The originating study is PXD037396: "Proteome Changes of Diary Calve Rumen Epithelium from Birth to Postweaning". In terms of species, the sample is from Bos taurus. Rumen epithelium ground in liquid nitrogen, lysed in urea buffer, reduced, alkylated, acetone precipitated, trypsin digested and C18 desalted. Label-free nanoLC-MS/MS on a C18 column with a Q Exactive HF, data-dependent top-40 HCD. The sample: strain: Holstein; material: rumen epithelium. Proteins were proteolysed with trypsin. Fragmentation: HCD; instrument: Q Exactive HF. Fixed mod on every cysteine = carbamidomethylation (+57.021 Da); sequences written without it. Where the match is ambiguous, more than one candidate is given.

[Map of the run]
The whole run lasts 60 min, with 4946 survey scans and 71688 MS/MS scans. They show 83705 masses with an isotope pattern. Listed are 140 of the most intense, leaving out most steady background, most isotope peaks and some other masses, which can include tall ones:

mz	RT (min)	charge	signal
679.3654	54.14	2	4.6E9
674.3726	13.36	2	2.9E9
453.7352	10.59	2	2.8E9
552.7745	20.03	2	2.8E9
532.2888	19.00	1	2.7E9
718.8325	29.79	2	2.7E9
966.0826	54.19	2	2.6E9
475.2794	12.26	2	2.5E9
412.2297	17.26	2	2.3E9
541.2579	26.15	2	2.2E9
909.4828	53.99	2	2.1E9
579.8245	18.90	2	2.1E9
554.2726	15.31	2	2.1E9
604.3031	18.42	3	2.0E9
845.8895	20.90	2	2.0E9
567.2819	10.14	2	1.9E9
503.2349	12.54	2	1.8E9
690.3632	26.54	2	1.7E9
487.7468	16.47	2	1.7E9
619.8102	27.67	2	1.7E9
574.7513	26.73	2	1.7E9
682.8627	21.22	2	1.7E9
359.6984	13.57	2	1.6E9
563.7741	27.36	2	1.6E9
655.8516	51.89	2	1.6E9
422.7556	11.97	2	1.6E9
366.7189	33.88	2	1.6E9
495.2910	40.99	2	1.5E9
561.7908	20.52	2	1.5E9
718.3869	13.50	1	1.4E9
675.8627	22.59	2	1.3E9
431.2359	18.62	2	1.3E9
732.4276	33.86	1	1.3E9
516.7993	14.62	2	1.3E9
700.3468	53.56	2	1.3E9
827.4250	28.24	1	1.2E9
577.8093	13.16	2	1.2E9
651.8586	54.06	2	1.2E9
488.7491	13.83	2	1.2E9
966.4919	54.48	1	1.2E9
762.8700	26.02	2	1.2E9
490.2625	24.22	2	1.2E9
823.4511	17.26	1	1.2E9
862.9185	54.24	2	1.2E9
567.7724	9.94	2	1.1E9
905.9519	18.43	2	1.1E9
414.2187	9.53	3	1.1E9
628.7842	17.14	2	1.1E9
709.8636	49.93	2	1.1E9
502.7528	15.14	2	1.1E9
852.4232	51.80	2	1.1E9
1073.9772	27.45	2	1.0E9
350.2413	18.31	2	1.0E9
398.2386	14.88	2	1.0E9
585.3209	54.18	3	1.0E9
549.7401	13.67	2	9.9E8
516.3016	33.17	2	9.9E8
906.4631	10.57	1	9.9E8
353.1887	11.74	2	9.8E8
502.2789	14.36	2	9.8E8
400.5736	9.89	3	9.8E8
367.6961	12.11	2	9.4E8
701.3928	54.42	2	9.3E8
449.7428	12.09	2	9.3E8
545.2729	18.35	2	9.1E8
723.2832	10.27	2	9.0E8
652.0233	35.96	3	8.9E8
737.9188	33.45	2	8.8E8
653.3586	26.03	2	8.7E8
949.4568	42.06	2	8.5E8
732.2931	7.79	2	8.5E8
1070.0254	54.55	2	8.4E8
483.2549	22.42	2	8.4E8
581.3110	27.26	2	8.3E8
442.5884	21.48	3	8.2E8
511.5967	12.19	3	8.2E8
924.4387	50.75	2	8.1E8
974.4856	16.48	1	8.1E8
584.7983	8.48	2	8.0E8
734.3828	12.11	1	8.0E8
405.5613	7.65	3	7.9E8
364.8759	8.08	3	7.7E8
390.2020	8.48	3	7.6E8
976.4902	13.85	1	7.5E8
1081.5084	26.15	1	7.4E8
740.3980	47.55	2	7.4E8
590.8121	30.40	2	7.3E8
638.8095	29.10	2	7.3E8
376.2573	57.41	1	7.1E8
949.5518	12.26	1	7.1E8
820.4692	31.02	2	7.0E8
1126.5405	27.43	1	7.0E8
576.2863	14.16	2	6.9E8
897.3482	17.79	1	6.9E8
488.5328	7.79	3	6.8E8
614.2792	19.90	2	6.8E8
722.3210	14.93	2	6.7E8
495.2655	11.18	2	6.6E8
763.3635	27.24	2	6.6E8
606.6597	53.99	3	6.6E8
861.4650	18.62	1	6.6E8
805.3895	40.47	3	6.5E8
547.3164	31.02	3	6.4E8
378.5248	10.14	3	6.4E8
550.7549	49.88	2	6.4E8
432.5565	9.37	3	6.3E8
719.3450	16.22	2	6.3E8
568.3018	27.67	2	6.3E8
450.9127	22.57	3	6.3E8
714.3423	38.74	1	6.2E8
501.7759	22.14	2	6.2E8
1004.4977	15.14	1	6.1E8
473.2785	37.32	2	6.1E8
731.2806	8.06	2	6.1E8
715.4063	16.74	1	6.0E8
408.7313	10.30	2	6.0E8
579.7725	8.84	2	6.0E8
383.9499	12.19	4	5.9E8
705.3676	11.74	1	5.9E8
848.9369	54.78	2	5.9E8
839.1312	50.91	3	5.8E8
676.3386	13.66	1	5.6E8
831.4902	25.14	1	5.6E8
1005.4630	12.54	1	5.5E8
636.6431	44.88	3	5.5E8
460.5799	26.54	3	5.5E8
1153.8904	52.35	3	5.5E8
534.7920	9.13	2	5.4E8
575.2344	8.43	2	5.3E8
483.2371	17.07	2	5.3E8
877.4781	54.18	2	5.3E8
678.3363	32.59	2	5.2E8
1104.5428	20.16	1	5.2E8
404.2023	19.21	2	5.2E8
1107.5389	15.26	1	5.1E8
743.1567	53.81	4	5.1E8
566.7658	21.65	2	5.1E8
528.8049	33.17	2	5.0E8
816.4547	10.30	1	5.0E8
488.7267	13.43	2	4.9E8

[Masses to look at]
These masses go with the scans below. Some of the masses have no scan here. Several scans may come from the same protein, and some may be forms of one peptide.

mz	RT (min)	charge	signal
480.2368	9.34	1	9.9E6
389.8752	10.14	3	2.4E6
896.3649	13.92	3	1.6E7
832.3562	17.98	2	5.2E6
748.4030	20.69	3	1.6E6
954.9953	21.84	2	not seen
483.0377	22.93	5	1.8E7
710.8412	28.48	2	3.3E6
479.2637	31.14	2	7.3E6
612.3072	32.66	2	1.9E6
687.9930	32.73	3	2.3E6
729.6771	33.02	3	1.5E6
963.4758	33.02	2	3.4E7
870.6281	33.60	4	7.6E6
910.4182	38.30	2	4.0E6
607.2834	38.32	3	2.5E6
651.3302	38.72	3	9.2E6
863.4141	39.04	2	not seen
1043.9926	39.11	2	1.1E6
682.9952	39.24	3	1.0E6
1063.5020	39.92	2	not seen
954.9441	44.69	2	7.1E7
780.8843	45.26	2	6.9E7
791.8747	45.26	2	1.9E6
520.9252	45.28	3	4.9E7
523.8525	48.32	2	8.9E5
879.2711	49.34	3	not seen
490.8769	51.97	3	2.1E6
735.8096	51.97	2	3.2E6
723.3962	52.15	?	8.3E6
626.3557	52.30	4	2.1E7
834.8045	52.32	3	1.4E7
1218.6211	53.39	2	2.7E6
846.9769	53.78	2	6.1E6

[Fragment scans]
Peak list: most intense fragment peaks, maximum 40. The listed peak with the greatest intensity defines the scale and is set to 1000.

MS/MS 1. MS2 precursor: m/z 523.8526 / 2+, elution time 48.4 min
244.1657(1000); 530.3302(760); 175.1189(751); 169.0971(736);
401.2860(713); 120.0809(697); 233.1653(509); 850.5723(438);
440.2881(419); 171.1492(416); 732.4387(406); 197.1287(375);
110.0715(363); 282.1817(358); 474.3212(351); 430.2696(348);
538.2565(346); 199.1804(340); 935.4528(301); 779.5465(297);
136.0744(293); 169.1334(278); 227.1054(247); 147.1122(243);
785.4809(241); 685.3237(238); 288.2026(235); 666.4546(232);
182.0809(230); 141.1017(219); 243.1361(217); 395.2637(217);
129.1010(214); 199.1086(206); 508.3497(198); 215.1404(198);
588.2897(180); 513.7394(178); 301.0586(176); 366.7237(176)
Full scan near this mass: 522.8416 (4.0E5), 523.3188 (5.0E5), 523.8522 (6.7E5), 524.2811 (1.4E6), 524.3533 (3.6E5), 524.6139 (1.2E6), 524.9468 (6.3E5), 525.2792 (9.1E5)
Putative peptide: VPALLLPVPK [99%]
Peak annotations: 147.1122 [y1]; 244.1657 [y2]; 440.2881 [y4]; 666.4546 [y6]; 779.5465 [y7]; 850.5723 [y8]; 474.3212 [y9^2+]; 197.1287 [b2]; 129.1010 [y1-H2O]; 169.1334 [a2]; 282.1817 [PAL internal]; 395.2637 [PALL internal]; 508.3497 [PALLL internal]

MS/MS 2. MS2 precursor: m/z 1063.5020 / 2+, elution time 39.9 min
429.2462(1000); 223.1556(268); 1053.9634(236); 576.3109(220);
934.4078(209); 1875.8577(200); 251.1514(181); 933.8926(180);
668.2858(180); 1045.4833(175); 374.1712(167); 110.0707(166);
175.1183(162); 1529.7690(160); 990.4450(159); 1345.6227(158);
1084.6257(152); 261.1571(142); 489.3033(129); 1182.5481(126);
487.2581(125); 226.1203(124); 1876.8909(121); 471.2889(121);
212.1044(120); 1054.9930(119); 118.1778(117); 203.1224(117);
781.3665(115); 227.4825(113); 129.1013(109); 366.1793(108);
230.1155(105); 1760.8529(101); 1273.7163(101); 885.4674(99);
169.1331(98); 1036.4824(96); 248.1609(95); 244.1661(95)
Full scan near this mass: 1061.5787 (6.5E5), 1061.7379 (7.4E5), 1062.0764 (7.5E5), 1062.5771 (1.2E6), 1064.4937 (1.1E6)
Putative peptide: HIDCAAIYGNETEIGEALK with a sodium ion in place of a proton (+21.982 Da); the site is not settled [40%]
Peak annotations: 1182.5481 [y11]; 1345.6227 [y12]; 1529.7690 [y14]; 1875.8577 [y17]; 251.1514 [b2]; 366.1793 [b3]; 668.2858 [b6]; 781.3665 [b7]; 933.8926 [b17^2+]; 990.4450 [b18^2+]; 129.1013 [y1-H2O]; 223.1556 [a2]; 1054.9930 [precursor-NH3^2+]; 110.0707 [imm(H)]

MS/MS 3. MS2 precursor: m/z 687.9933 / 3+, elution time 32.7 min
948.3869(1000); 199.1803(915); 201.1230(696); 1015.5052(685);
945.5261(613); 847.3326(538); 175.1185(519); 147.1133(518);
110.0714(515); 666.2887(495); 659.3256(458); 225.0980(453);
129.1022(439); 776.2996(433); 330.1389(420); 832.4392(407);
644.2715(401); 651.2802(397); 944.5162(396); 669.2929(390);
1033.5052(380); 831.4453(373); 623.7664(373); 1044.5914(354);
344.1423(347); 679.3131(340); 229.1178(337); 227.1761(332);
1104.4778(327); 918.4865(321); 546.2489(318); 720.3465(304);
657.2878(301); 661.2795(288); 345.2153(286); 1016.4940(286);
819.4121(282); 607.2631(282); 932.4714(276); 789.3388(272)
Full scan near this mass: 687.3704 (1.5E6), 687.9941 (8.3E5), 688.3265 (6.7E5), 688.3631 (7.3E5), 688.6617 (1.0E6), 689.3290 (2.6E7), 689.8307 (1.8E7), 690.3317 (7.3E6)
Putative peptide: IIEKDVMEGVTADDHMMK [99%]
Peak annotations: 147.1133 [y1]; 546.2489 [y4]; 661.2795 [y5]; 776.2996 [y6]; 847.3326 [y7]; 948.3869 [y8]; 1104.4778 [y10]; 227.1761 [b2]; 1015.5052 [b9]; 129.1022 [y1-H2O]; 199.1803 [a2]; 110.0714 [imm(H)]

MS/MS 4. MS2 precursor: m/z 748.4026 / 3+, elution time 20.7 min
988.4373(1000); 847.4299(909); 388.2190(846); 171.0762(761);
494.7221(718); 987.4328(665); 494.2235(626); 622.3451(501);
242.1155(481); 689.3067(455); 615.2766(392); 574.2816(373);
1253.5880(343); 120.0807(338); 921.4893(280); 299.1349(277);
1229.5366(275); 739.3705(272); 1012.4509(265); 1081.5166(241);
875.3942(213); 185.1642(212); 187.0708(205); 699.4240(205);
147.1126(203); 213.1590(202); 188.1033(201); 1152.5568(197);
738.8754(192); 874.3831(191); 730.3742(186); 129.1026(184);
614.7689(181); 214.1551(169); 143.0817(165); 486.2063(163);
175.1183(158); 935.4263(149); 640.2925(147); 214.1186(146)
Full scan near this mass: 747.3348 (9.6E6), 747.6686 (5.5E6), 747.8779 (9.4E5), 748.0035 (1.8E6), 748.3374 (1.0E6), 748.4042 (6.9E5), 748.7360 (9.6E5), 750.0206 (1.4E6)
Putative peptide: IVVHLHPAASNKEPGPFQSSK [60%]
Peak annotations: 147.1126 [y1]; 847.4299 [y8]; 213.1590 [b2]; 699.4240 [b6]; 129.1026 [y1-H2O]; 185.1642 [a2]; 120.0807 [imm(F)]

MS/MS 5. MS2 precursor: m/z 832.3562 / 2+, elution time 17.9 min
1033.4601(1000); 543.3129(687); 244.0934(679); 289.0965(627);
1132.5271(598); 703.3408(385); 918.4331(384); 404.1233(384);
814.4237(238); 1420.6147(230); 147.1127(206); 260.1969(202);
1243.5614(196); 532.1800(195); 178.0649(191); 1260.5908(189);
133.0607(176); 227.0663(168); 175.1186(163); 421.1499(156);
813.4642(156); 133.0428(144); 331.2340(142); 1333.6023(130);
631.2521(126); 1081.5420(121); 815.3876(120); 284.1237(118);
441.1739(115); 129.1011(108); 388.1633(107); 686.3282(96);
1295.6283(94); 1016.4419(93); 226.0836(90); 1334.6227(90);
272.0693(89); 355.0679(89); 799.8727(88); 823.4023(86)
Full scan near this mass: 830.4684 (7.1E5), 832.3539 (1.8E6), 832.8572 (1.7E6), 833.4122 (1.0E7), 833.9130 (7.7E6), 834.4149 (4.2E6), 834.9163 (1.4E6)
Putative peptide: DQCQVDSQCPDALK [99%]
Peak annotations: 147.1127 [y1]; 260.1969 [y2]; 331.2340 [y3]; 543.3129 [y5]; 703.3408 [y6]; 918.4331 [y8]; 1033.4601 [y9]; 1132.5271 [y10]; 1260.5908 [y11]; 1420.6147 [y12]; 244.0934 [b2]; 404.1233 [b3]; 532.1800 [b4]; 631.2521 [b5]; 129.1011 [y1-H2O]; 1016.4419 [y9-NH3]; 1243.5614 [y11-NH3]; 226.0836 [b2-H2O]; 227.0663 [b2-NH3]; 284.1237 [PDA internal]; 289.0965 [QC internal]; 388.1633 [CQV internal]; 133.0428 [imm(C(cam))]

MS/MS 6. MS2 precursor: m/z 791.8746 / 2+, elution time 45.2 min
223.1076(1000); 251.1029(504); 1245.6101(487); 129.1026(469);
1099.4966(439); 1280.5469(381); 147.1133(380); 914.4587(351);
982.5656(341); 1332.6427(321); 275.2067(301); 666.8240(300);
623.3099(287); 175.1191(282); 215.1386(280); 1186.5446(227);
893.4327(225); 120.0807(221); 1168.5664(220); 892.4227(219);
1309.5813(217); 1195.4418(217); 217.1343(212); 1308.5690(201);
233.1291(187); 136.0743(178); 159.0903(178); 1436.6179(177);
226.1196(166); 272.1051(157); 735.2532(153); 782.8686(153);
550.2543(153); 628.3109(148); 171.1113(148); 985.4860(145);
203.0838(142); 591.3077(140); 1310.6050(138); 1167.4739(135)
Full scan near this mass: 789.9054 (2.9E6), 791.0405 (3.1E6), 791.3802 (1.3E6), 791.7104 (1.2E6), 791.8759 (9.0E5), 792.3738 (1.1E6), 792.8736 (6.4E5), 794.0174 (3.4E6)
Putative peptide: SYSPYDMLESIKK, carrying a sodium ion in place of a proton (+21.982 Da) at an undetermined site [90%]
Peak annotations: 147.1133 [y1]; 275.2067 [y2]; 985.4860 [y8]; 1245.6101 [y10]; 623.3099 [y10^2+]; 1332.6427 [y11]; 666.8240 [y11^2+]; 251.1029 [b2]; 1195.4418 [b10]; 1308.5690 [b11]; 1436.6179 [b12]; 129.1026 [y1-H2O]; 223.1076 [a2]; 1280.5469 [a11]; 782.8686 [precursor-H2O^2+]; 136.0743 [imm(Y)]; 1309.5813 [b11 M+1]

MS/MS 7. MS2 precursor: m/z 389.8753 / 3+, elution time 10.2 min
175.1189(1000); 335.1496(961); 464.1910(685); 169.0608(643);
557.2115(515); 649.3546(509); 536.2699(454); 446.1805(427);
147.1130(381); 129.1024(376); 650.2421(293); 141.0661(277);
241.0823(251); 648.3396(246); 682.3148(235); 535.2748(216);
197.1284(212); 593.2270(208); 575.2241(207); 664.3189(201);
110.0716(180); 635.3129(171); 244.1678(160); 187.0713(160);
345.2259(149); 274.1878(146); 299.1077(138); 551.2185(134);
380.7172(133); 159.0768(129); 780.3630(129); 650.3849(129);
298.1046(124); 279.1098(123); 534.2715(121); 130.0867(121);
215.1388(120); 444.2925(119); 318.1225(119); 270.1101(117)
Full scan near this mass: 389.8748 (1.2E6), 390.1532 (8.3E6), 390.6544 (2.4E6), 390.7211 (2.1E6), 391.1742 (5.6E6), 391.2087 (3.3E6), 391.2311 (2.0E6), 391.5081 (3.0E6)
Putative peptide: HREELDQLK [90%]
Peak annotations: 147.1130 [y1]; 780.3630 [b6]; 129.1024 [y1-H2O]; 130.0867 [y1-NH3]; 110.0716 [imm(H)]

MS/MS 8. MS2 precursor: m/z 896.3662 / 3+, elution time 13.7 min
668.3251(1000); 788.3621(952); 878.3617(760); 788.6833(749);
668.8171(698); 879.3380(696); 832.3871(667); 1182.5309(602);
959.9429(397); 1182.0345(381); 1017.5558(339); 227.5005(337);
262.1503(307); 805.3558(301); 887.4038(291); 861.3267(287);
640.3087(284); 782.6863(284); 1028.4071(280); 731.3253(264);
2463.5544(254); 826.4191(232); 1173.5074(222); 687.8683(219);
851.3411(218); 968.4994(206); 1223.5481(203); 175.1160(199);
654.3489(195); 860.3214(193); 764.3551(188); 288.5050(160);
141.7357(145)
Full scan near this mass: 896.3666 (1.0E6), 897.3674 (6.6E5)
Putative peptide: no peptide assigned

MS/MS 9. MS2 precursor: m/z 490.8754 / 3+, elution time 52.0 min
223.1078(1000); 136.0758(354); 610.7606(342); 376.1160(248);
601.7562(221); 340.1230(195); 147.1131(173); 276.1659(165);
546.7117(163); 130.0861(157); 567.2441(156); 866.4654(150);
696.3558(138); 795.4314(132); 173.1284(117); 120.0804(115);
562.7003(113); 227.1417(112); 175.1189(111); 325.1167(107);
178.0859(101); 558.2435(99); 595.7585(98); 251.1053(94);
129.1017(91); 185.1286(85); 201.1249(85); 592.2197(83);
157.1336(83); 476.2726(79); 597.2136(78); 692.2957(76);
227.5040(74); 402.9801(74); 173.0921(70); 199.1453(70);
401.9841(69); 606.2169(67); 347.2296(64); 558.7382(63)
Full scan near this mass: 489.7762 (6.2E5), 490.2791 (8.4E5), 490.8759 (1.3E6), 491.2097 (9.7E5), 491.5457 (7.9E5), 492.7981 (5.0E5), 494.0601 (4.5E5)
Against scan 6, this peptide measures about 112.13 Da lighter. The peaks in common include that scan's b2 and y1. Shifted by that mass, divided by the ion's charge: scan 6's y10^2+ to 567.2441 (y9^2+ here), y11^2+ to 610.7606 (y10^2+ here).
Putative peptide: SYSPYDMLESIK + a calcium ion in place of two protons (+37.947 Da) (site open) [90%]
Peak annotations: 147.1131 [y1]; 347.2296 [y3]; 476.2726 [y4]; 567.2441 [y9^2+]; 610.7606 [y10^2+]; 692.2957 [y11^2+]; 251.1053 [b2]; 129.1017 [y1-H2O]; 130.0861 [y1-NH3]; 558.2435 [y9-H2O^2+]; 558.7382 [y9-NH3^2+]; 601.7562 [y10-H2O^2+]; 223.1078 [a2]; 173.1284 [SI-CO internal]; 201.1249 [SI internal]; 136.0758 [imm(Y)]

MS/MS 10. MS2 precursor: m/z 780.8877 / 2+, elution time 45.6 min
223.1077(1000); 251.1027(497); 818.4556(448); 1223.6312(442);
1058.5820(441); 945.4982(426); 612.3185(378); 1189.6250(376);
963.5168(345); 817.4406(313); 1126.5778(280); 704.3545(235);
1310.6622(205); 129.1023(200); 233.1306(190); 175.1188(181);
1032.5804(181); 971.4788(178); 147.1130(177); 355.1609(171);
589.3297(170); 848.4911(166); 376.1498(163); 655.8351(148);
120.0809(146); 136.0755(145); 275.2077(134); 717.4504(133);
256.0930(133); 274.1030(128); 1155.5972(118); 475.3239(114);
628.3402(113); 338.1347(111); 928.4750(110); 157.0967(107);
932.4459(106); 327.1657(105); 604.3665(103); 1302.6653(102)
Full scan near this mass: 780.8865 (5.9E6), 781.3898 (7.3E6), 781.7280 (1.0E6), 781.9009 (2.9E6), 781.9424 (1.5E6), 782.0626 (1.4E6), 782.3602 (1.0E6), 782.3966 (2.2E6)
Compared with scan 6, this peptide measures about 21.97 Da lighter. Recurring here: scan 6's b2, y1 and y2. Moved by the same mass, divided by the ion's charge: that scan's y8 to 963.5168, y10 to 1223.6312, y10^2+ to 612.3185, y11 to 1310.6622, y11^2+ to 655.8351.
Putative peptide: SYSPYDMLESIKK [99%]
Peak annotations: 147.1130 [y1]; 275.2077 [y2]; 475.3239 [y4]; 604.3665 [y5]; 717.4504 [y6]; 848.4911 [y7]; 963.5168 [y8]; 1126.5778 [y9]; 1223.6312 [y10]; 612.3185 [y10^2+]; 1310.6622 [y11]; 655.8351 [y11^2+]; 251.1027 [b2]; 338.1347 [b3]; 129.1023 [y1-H2O]; 223.1077 [a2]; 376.1498 [PYD internal]; 136.0755 [imm(Y)]
Probably mixed in: EGSVMLQIDVDTVR, 2+, precursor 781.40. Ions: 175.1188 [y1]; 274.1030 [b3]; 589.3297 [y5]; 704.3545 [y6]; 817.4406 [y7]; 945.4982 [y8]; 1058.5820 [y9]; 1189.6250 [y10]

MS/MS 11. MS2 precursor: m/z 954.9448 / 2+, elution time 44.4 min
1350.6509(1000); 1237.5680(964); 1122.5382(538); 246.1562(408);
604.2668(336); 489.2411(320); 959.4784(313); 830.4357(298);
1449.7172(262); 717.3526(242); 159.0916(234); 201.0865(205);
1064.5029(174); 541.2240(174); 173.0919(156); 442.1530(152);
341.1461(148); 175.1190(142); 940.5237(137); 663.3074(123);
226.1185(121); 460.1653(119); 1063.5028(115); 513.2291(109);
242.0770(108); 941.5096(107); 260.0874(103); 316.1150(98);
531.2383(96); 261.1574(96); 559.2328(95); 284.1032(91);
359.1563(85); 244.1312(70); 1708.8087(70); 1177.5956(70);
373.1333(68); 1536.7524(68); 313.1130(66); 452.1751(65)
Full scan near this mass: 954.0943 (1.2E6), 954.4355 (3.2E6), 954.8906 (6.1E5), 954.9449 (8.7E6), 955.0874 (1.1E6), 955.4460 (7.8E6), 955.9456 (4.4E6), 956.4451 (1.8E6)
Putative peptide: AEDGSVIDYELIDQDAR [99%]
Peak annotations: 175.1190 [y1]; 246.1562 [y2]; 489.2411 [y4]; 604.2668 [y5]; 717.3526 [y6]; 830.4357 [y7]; 959.4784 [y8]; 1122.5382 [y9]; 1237.5680 [y10]; 1350.6509 [y11]; 1449.7172 [y12]; 1536.7524 [y13]; 1708.8087 [y15]; 201.0865 [b2]; 316.1150 [b3]; 373.1333 [b4]; 460.1653 [b5]; 559.2328 [b6]; 442.1530 [b5-H2O]; 541.2240 [b6-H2O]; 173.0919 [a2]; 531.2383 [a6]; 226.1185 [GSV-H2O internal]; 242.0770 [DGS-H2O internal]; 244.1312 [GSV internal]; 260.0874 [DGS internal]; 359.1563 [DGSV internal]

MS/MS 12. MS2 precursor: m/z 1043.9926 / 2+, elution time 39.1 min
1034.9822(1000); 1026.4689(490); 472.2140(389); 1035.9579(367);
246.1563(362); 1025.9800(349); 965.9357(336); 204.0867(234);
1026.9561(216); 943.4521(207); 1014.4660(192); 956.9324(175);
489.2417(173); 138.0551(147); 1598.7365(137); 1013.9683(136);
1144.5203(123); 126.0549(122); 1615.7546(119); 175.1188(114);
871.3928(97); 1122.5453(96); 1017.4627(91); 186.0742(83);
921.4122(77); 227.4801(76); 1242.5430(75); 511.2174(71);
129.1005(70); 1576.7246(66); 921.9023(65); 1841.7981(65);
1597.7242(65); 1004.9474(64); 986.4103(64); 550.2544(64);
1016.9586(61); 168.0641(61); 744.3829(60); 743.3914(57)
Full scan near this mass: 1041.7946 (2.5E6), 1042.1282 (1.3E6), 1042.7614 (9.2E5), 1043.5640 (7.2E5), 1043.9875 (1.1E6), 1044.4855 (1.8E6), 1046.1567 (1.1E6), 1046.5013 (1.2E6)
Putative peptide: RAEDGSVIDYELIDQDAR with a sodium ion in place of a proton (+21.982 Da); the site is not settled [40%]
Peak annotations: 175.1188 [y1]; 246.1563 [y2]; 489.2417 [y4]; 1144.5203 [y9]; 1615.7546 [y14]; 965.9357 [y17^2+]; 472.2140 [b4]; 943.4521 [b9]; 1598.7365 [b14]; 1841.7981 [b16]; 921.4122 [b16^2+]; 956.9324 [b17^2+]; 921.9023 [y16-NH3^2+]; 1034.9822 [precursor-H2O^2+]

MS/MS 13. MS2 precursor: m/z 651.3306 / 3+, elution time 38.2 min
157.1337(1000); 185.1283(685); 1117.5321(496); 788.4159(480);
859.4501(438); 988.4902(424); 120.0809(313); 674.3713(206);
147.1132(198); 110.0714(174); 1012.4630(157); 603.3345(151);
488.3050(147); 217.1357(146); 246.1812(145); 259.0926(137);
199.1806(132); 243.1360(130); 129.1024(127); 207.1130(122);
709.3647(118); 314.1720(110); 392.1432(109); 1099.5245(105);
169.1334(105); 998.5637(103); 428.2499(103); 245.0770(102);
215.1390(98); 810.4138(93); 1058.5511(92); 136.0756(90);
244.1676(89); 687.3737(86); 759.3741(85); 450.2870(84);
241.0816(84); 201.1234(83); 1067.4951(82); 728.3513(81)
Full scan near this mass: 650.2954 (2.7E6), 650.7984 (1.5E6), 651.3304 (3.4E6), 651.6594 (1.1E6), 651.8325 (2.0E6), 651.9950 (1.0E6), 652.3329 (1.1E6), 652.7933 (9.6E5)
Putative peptide: [Delta:H(2)C(2)]-TDLEKDIVSDTSGDFRK [30%]
Peak annotations: 147.1132 [y1]; 450.2870 [y3]; 709.3647 [y6]; 810.4138 [y7]; 1012.4630 [y9]; 728.3513 [b6]; 129.1024 [y1-H2O]; 217.1357 [y3-NH3^2+]; 120.0809 [imm(F)]

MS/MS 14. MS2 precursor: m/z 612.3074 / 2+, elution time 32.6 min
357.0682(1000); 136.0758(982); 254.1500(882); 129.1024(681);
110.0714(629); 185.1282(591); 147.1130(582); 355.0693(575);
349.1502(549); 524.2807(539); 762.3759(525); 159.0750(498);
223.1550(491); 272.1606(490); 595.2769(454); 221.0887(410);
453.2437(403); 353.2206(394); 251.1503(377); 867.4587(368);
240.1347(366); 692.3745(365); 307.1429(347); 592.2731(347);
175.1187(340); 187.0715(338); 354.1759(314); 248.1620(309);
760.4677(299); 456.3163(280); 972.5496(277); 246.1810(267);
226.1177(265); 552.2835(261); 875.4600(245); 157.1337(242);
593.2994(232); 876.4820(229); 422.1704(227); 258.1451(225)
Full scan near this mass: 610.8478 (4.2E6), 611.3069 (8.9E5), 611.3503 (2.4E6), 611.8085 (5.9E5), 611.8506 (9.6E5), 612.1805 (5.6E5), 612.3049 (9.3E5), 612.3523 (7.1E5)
Putative peptide: YGQLGLGIDCK [99%]
Peak annotations: 147.1130 [y1]; 307.1429 [y2]; 422.1704 [y3]; 592.2731 [y5]; 762.3759 [y7]; 875.4600 [y8]; 221.0887 [b2]; 349.1502 [b3]; 129.1024 [y1-H2O]; 136.0758 [imm(Y)]

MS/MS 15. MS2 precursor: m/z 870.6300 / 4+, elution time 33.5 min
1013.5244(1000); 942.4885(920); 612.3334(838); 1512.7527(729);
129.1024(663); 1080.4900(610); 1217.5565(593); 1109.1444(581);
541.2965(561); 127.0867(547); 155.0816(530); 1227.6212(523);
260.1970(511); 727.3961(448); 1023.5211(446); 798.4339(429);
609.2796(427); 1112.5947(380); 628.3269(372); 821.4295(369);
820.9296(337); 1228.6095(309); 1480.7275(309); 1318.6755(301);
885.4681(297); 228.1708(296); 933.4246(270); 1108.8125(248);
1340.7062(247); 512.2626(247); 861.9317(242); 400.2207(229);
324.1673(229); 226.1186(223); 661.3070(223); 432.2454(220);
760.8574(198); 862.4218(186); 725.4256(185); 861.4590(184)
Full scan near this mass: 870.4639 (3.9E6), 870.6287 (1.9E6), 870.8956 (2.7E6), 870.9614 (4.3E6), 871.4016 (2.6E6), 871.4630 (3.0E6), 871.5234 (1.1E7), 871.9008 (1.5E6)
Putative peptide: unassigned

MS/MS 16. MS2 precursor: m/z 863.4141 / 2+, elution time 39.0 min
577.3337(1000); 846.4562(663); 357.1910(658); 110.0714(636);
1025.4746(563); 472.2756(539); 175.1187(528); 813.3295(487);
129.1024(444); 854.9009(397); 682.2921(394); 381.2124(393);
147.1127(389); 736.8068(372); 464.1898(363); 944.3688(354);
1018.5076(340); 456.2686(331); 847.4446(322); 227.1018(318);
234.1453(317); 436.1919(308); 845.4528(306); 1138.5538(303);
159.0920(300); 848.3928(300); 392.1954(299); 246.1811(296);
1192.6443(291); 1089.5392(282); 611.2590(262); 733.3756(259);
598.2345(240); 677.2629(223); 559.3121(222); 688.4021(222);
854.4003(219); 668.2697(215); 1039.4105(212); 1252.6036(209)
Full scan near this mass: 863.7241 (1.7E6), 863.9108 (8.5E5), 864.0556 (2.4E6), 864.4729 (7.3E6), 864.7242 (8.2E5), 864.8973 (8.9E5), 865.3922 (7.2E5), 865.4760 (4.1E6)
Putative peptide: ETDKNISEAFEDLSK [90%]
Peak annotations: 147.1127 [y1]; 234.1453 [y2]; 1025.4746 [y9]; 1138.5538 [y10]; 1252.6036 [y11]; 129.1024 [y1-H2O]; 854.4003 [precursor-H2O^2+]; 854.9009 [precursor-NH3^2+]

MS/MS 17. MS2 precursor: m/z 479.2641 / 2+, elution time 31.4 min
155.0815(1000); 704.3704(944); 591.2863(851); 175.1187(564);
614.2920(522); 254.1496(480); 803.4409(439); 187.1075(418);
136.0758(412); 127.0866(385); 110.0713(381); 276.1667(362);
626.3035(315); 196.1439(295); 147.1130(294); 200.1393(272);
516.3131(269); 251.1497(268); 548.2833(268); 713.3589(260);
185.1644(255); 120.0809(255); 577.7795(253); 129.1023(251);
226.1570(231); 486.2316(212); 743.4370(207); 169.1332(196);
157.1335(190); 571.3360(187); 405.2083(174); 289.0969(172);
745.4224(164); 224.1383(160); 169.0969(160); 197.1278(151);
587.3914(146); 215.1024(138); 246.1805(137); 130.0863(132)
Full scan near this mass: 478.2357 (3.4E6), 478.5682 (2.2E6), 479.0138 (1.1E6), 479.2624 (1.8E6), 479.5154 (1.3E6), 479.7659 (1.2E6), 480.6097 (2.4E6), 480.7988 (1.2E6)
Putative peptide: GPVLWETR [99%]
Peak annotations: 175.1187 [y1]; 276.1667 [y2]; 405.2083 [y3]; 591.2863 [y4]; 704.3704 [y5]; 803.4409 [y6]; 155.0815 [b2]; 254.1496 [b3]; 127.0866 [a2]; 226.1570 [a3]; 169.1332 [PV-CO internal]; 197.1278 [PV internal]

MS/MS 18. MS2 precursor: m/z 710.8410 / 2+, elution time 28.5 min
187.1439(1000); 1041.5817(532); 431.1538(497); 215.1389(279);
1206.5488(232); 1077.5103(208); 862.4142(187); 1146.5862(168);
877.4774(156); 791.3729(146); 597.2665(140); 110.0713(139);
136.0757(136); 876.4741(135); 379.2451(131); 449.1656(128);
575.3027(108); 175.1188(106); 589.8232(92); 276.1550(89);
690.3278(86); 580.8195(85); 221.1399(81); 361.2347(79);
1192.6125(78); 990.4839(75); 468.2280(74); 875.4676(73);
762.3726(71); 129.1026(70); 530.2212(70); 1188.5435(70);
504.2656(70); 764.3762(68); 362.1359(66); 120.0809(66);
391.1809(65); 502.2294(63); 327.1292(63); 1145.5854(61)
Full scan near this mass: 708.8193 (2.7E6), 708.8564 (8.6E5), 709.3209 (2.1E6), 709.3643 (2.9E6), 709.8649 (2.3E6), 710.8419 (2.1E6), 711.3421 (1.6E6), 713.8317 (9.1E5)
Putative peptide: TIESQATDALDEK [99%]
Peak annotations: 276.1550 [y2]; 391.1809 [y3]; 504.2656 [y4]; 575.3027 [y5]; 690.3278 [y6]; 791.3729 [y7]; 862.4142 [y8]; 1077.5103 [y10]; 1206.5488 [y11]; 215.1389 [b2]; 129.1026 [y1-H2O]; 1188.5435 [y11-H2O]; 187.1439 [a2]

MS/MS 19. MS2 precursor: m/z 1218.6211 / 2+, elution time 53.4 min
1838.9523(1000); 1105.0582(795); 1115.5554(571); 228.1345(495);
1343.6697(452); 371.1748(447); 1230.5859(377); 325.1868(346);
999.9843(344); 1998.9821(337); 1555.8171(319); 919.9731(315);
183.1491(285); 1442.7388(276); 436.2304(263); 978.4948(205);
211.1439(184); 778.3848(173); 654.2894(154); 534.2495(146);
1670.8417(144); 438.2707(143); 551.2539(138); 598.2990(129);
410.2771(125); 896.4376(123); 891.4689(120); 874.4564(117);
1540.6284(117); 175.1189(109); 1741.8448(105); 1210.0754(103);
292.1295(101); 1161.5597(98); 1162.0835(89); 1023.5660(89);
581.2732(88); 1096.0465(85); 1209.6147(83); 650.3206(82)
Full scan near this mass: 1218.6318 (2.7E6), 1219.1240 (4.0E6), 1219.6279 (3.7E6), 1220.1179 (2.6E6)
Putative peptide: INPICPADLVIDHSIQVDFNR [99%]
Peak annotations: 175.1189 [y1]; 436.2304 [y3]; 551.2539 [y4]; 650.3206 [y5]; 778.3848 [y6]; 891.4689 [y7]; 978.4948 [y8]; 1115.5554 [y9]; 1230.5859 [y10]; 1343.6697 [y11]; 1442.7388 [y12]; 1555.8171 [y13]; 1670.8417 [y14]; 1838.9523 [y16]; 919.9731 [y16^2+]; 1998.9821 [y17]; 999.9843 [y17^2+]; 1105.0582 [y19^2+]; 1162.0835 [y20^2+]; 228.1345 [b2]; 325.1868 [b3]; 438.2707 [b4]; 598.2990 [b5]; 1096.0465 [y19-H2O^2+]; 581.2732 [b5-NH3]; 410.2771 [a4]; 1209.6147 [precursor-H2O^2+]; 183.1491 [PI-CO internal]; 211.1439 [PI internal]; 371.1748 [PIC internal]; 654.2894 [PICPAD internal]

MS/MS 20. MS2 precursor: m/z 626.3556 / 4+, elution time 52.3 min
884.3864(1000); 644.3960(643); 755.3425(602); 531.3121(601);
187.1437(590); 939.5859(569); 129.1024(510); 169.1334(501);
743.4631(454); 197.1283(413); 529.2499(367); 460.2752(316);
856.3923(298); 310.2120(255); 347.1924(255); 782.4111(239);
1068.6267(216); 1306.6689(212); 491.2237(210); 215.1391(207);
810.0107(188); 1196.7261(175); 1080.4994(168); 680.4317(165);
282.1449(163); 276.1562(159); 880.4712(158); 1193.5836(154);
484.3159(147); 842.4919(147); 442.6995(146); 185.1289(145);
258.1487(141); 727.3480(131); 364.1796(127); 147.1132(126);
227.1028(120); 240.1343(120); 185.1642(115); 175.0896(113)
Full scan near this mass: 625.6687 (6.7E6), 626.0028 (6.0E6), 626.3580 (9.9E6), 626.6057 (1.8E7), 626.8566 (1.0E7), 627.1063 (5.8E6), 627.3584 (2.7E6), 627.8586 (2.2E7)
Putative peptide: AWRDPEEPVLLKEPVVLALAEK [99%]
Peak annotations: 147.1132 [y1]; 276.1562 [y2]; 347.1924 [y3]; 460.2752 [y4]; 531.3121 [y5]; 644.3960 [y6]; 743.4631 [y7]; 939.5859 [y9]; 1068.6267 [y10]; 1196.7261 [y11]; 810.0107 [y15^2+]; 529.2499 [b4]; 755.3425 [b6]; 884.3864 [b7]; 442.6995 [b7^2+]; 491.2237 [b8^2+]; 1080.4994 [b9]; 1193.5836 [b10]; 1306.6689 [b11]; 782.4111 [b13^2+]; 880.4712 [b15^2+]; 129.1024 [y1-H2O]; 727.3480 [a6]; 856.3923 [a7]; 169.1334 [PV-CO internal]; 185.1289 [LA internal]; 197.1283 [PV internal]; 227.1028 [PE internal]; 310.2120 [PVL internal]; 680.4317 [PVLLKE internal]

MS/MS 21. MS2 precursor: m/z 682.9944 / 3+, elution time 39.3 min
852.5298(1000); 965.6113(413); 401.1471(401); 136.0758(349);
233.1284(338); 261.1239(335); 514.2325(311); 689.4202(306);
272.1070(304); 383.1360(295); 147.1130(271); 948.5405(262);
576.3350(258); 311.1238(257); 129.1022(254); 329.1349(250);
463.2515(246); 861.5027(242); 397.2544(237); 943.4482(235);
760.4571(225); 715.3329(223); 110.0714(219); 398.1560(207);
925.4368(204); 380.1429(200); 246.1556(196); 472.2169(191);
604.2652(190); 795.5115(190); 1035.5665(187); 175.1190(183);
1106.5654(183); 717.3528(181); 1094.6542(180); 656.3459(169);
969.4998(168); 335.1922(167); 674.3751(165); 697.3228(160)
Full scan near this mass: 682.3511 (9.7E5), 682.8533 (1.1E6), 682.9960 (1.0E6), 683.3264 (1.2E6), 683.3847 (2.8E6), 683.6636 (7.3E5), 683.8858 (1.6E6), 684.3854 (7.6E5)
Putative peptide: RAEDGSVIDYE[Dehydrated]LIDQDAR [15%]; RAEDGSVID[Dehydrated]YELIDQDAR [15%]
Peak annotations, taking the likeliest candidate: 175.1190 [y1]; 246.1556 [y2]; 604.2652 [y5]; 717.3528 [y6]; 472.2169 [b4]; 715.3329 [b7]; 943.4482 [b9]; 697.3228 [b7-H2O]; 925.4368 [b9-H2O]; 136.0758 [imm(Y)]

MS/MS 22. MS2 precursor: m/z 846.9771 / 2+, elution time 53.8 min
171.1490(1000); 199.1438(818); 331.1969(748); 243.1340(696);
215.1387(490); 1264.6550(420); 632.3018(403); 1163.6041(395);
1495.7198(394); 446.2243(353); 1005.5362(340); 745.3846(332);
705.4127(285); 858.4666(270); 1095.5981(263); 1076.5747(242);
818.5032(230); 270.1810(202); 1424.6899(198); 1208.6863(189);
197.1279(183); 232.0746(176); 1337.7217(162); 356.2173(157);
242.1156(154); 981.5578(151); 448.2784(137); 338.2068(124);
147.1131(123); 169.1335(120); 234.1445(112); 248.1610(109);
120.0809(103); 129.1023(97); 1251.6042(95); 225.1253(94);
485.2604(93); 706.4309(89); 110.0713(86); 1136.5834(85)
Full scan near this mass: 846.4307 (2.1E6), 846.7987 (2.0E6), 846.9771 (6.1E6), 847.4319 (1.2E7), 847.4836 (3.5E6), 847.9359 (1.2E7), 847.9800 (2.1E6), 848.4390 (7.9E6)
Putative peptide: ELIELNYLGTVSLTK [99%]
Peak annotations: 147.1131 [y1]; 248.1610 [y2]; 448.2784 [y4]; 705.4127 [y7]; 818.5032 [y8]; 981.5578 [y9]; 1095.5981 [y10]; 1208.6863 [y11]; 1337.7217 [y12]; 243.1340 [b2]; 356.2173 [b3]; 485.2604 [b4]; 129.1023 [y1-H2O]; 225.1253 [b2-H2O]; 338.2068 [b3-H2O]; 215.1387 [a2]

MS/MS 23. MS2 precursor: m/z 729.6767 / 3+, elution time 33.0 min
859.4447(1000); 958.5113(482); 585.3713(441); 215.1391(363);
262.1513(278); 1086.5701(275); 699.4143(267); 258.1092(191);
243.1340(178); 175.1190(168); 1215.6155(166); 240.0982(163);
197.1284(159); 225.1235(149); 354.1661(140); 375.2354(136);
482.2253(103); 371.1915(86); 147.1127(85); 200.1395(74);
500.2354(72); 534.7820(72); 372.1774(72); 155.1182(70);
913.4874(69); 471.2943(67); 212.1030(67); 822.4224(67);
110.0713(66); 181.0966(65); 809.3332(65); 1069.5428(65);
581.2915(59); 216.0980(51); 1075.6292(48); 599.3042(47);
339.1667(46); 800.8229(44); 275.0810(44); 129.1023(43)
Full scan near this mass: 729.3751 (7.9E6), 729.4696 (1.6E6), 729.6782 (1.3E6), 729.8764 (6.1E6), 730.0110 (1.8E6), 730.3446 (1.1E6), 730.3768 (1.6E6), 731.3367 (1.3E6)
Putative peptide: unknown

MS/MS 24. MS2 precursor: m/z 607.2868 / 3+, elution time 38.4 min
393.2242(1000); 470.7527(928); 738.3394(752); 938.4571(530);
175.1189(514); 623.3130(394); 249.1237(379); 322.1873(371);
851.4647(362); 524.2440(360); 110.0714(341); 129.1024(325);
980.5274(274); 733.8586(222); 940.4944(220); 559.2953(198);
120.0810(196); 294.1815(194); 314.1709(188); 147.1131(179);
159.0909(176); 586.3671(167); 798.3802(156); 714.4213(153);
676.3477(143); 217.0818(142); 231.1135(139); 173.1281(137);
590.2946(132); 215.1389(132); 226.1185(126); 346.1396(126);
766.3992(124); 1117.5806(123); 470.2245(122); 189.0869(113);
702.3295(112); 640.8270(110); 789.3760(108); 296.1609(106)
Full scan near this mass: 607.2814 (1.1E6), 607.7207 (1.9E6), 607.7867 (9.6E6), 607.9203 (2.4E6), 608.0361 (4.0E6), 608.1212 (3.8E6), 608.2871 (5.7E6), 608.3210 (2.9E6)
Putative peptide: unknown

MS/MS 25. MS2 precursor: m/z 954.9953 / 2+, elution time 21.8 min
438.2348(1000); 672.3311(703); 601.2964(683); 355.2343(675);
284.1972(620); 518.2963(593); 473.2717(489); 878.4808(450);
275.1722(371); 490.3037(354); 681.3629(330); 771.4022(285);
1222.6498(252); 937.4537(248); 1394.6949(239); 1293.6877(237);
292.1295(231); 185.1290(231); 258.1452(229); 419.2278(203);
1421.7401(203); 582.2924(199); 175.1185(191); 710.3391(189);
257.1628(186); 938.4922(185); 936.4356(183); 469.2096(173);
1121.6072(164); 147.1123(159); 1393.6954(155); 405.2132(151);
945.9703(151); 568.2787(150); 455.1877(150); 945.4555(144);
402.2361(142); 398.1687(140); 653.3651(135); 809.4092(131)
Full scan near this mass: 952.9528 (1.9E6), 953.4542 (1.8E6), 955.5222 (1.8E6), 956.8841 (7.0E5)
Putative peptide: TDTAVQATGSVPSTPIAHR [90%]
Peak annotations: 175.1185 [y1]; 878.4808 [y8]; 1121.6072 [y11]; 1222.6498 [y12]; 1293.6877 [y13]; 1421.7401 [y14]

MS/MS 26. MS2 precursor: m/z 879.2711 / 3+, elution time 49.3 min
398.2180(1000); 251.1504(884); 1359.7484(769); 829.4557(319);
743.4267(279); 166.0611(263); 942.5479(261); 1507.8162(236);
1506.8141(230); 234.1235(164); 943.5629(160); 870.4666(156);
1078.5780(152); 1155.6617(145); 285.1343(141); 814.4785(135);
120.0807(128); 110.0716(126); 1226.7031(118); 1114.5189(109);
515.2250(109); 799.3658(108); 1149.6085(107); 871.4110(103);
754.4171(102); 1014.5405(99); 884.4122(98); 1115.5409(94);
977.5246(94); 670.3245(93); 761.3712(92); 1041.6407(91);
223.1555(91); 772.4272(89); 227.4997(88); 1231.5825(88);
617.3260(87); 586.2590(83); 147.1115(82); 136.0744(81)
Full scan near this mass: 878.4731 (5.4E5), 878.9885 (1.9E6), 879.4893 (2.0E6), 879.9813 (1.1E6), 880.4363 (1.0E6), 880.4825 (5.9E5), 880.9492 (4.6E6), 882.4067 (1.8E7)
Putative peptide: no reliable match

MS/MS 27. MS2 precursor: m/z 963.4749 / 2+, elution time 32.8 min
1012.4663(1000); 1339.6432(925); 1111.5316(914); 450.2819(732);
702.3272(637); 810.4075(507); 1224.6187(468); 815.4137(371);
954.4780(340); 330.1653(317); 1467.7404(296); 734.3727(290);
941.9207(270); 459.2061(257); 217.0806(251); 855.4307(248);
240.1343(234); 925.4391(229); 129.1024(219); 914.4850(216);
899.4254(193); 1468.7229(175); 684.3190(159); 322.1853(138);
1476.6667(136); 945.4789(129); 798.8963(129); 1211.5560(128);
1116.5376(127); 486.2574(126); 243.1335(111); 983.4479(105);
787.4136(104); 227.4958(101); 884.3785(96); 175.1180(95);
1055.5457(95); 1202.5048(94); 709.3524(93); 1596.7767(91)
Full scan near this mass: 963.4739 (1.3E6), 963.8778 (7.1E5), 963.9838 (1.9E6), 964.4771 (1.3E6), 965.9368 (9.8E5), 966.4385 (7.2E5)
Putative peptide: TDLEKDIVSDTSGDFRK [99%]
Peak annotations: 450.2819 [y3]; 709.3524 [y6]; 810.4075 [y7]; 925.4391 [y8]; 1012.4663 [y9]; 1111.5316 [y10]; 1224.6187 [y11]; 1339.6432 [y12]; 1467.7404 [y13]; 734.3727 [y13^2+]; 1596.7767 [y14]; 798.8963 [y14^2+]; 855.4307 [y15^2+]; 217.0806 [b2]; 330.1653 [b3]; 459.2061 [b4]; 702.3272 [b6]; 815.4137 [b7]; 914.4850 [b8]; 1116.5376 [b10]; 1476.6667 [b14]; 129.1024 [y1-H2O]; 684.3190 [b6-H2O]; 787.4136 [a7]; 954.4780 [precursor-H2O^2+]; 243.1335 [LE internal]; 486.2574 [DLEK internal]

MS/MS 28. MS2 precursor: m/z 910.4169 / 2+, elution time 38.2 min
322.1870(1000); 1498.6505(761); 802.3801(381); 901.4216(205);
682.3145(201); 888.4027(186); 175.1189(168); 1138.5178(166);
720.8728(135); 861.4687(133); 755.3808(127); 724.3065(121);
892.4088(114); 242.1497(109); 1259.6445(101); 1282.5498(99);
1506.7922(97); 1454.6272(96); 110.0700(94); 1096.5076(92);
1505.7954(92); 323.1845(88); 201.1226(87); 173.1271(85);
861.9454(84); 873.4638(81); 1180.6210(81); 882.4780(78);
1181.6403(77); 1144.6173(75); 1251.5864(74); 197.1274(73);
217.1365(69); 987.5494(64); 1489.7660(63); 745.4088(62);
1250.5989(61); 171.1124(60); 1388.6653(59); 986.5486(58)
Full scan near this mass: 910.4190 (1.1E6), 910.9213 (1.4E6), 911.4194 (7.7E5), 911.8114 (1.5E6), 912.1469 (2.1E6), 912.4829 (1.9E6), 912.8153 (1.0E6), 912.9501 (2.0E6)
Putative peptide: TDLEKDIVSDTSGDFR and a sodium ion in place of a proton (+21.982 Da), position not fixed by the fragments [40%]
Peak annotations: 175.1189 [y1]; 322.1870 [y2]; 682.3145 [y6]; 724.3065 [b6]; 1138.5178 [b10]; 1498.6505 [b14]; 901.4216 [precursor-H2O^2+]

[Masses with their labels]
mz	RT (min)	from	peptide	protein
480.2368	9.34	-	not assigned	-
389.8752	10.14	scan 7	HREELDQLK	OTUD6B
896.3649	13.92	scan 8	not assigned	-
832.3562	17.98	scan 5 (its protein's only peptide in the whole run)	DQCQVDSQCPDALK	WFDC2 (rests on one peptide)
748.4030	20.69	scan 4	IVVHLHPAASNKEPGPFQSSK (uncertain)	VPS36, if the peptide is right
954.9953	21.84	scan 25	TDTAVQATGSVPSTPIAHR	NDE1
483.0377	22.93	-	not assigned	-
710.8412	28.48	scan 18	TIESQATDALDEK	LZTFL1
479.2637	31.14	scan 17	GPVLWETR	NRM
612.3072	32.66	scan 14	YGQLGLGIDCK	HERC4
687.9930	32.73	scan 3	IIEKDVMEGVTADDHMMK	ZNF326
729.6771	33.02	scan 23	not assigned	-
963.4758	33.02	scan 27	TDLEKDIVSDTSGDFRK	ANXA2
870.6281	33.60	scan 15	not assigned	-
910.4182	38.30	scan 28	TDLEKDIVSDTSGDFR with a sodium ion in place of a proton (+21.982 Da); the site is not settled (only a guess)	ANXA2, if the peptide is right
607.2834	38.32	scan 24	not assigned	-
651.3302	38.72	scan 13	[Delta:H(2)C(2)]-TDLEKDIVSDTSGDFRK (only a guess)	ANXA2, if the peptide is right
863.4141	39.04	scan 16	ETDKNISEAFEDLSK	VPS36
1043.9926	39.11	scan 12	RAEDGSVIDYELIDQDAR and a sodium ion in place of a proton (+21.982 Da), position not fixed by the fragments (only a guess)	ANXA2, if the peptide is right
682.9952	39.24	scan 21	RAEDGSVIDYE[Dehydrated]LIDQDAR (only a guess)	ANXA2, if the peptide is right
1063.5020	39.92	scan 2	HIDCAAIYGNETEIGEALK with a sodium ion in place of a proton (+21.982 Da) (unlocalised) (only a guess)	AKR1A1, if the peptide is right
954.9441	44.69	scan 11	AEDGSVIDYELIDQDAR	ANXA2
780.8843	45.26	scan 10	SYSPYDMLESIKK	ANXA2
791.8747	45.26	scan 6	SYSPYDMLESIKK plus a sodium ion in place of a proton (+21.982 Da), site not determined	ANXA2
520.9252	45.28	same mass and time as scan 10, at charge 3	SYSPYDMLESIKK	ANXA2
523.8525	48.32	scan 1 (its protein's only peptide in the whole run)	VPALLLPVPK	RPAP1 (rests on one peptide)
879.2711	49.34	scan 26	not assigned	-
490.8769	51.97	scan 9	SYSPYDMLESIK, carrying a calcium ion in place of two protons (+37.947 Da) at an undetermined site	ANXA2
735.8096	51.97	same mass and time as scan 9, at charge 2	SYSPYDMLESIK, carrying a calcium ion in place of two protons (+37.947 Da) at an undetermined site	ANXA2
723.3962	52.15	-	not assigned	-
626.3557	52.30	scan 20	AWRDPEEPVLLKEPVVLALAEK	AKR1A1
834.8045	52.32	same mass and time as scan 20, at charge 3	AWRDPEEPVLLKEPVVLALAEK	AKR1A1
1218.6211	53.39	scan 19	INPICPADLVIDHSIQVDFNR	ACO1
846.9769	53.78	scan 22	ELIELNYLGTVSLTK	DHRS7

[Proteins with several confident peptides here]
- Scans 6, 9, 10, 11 and 27: 4 peptides of Annexin A2 (ANXA2, P04272). These scans cover residues 153-169, 180-196 and 234-246 of its 339 residues. Scans 12, 13, 21 and 28 may belong here too.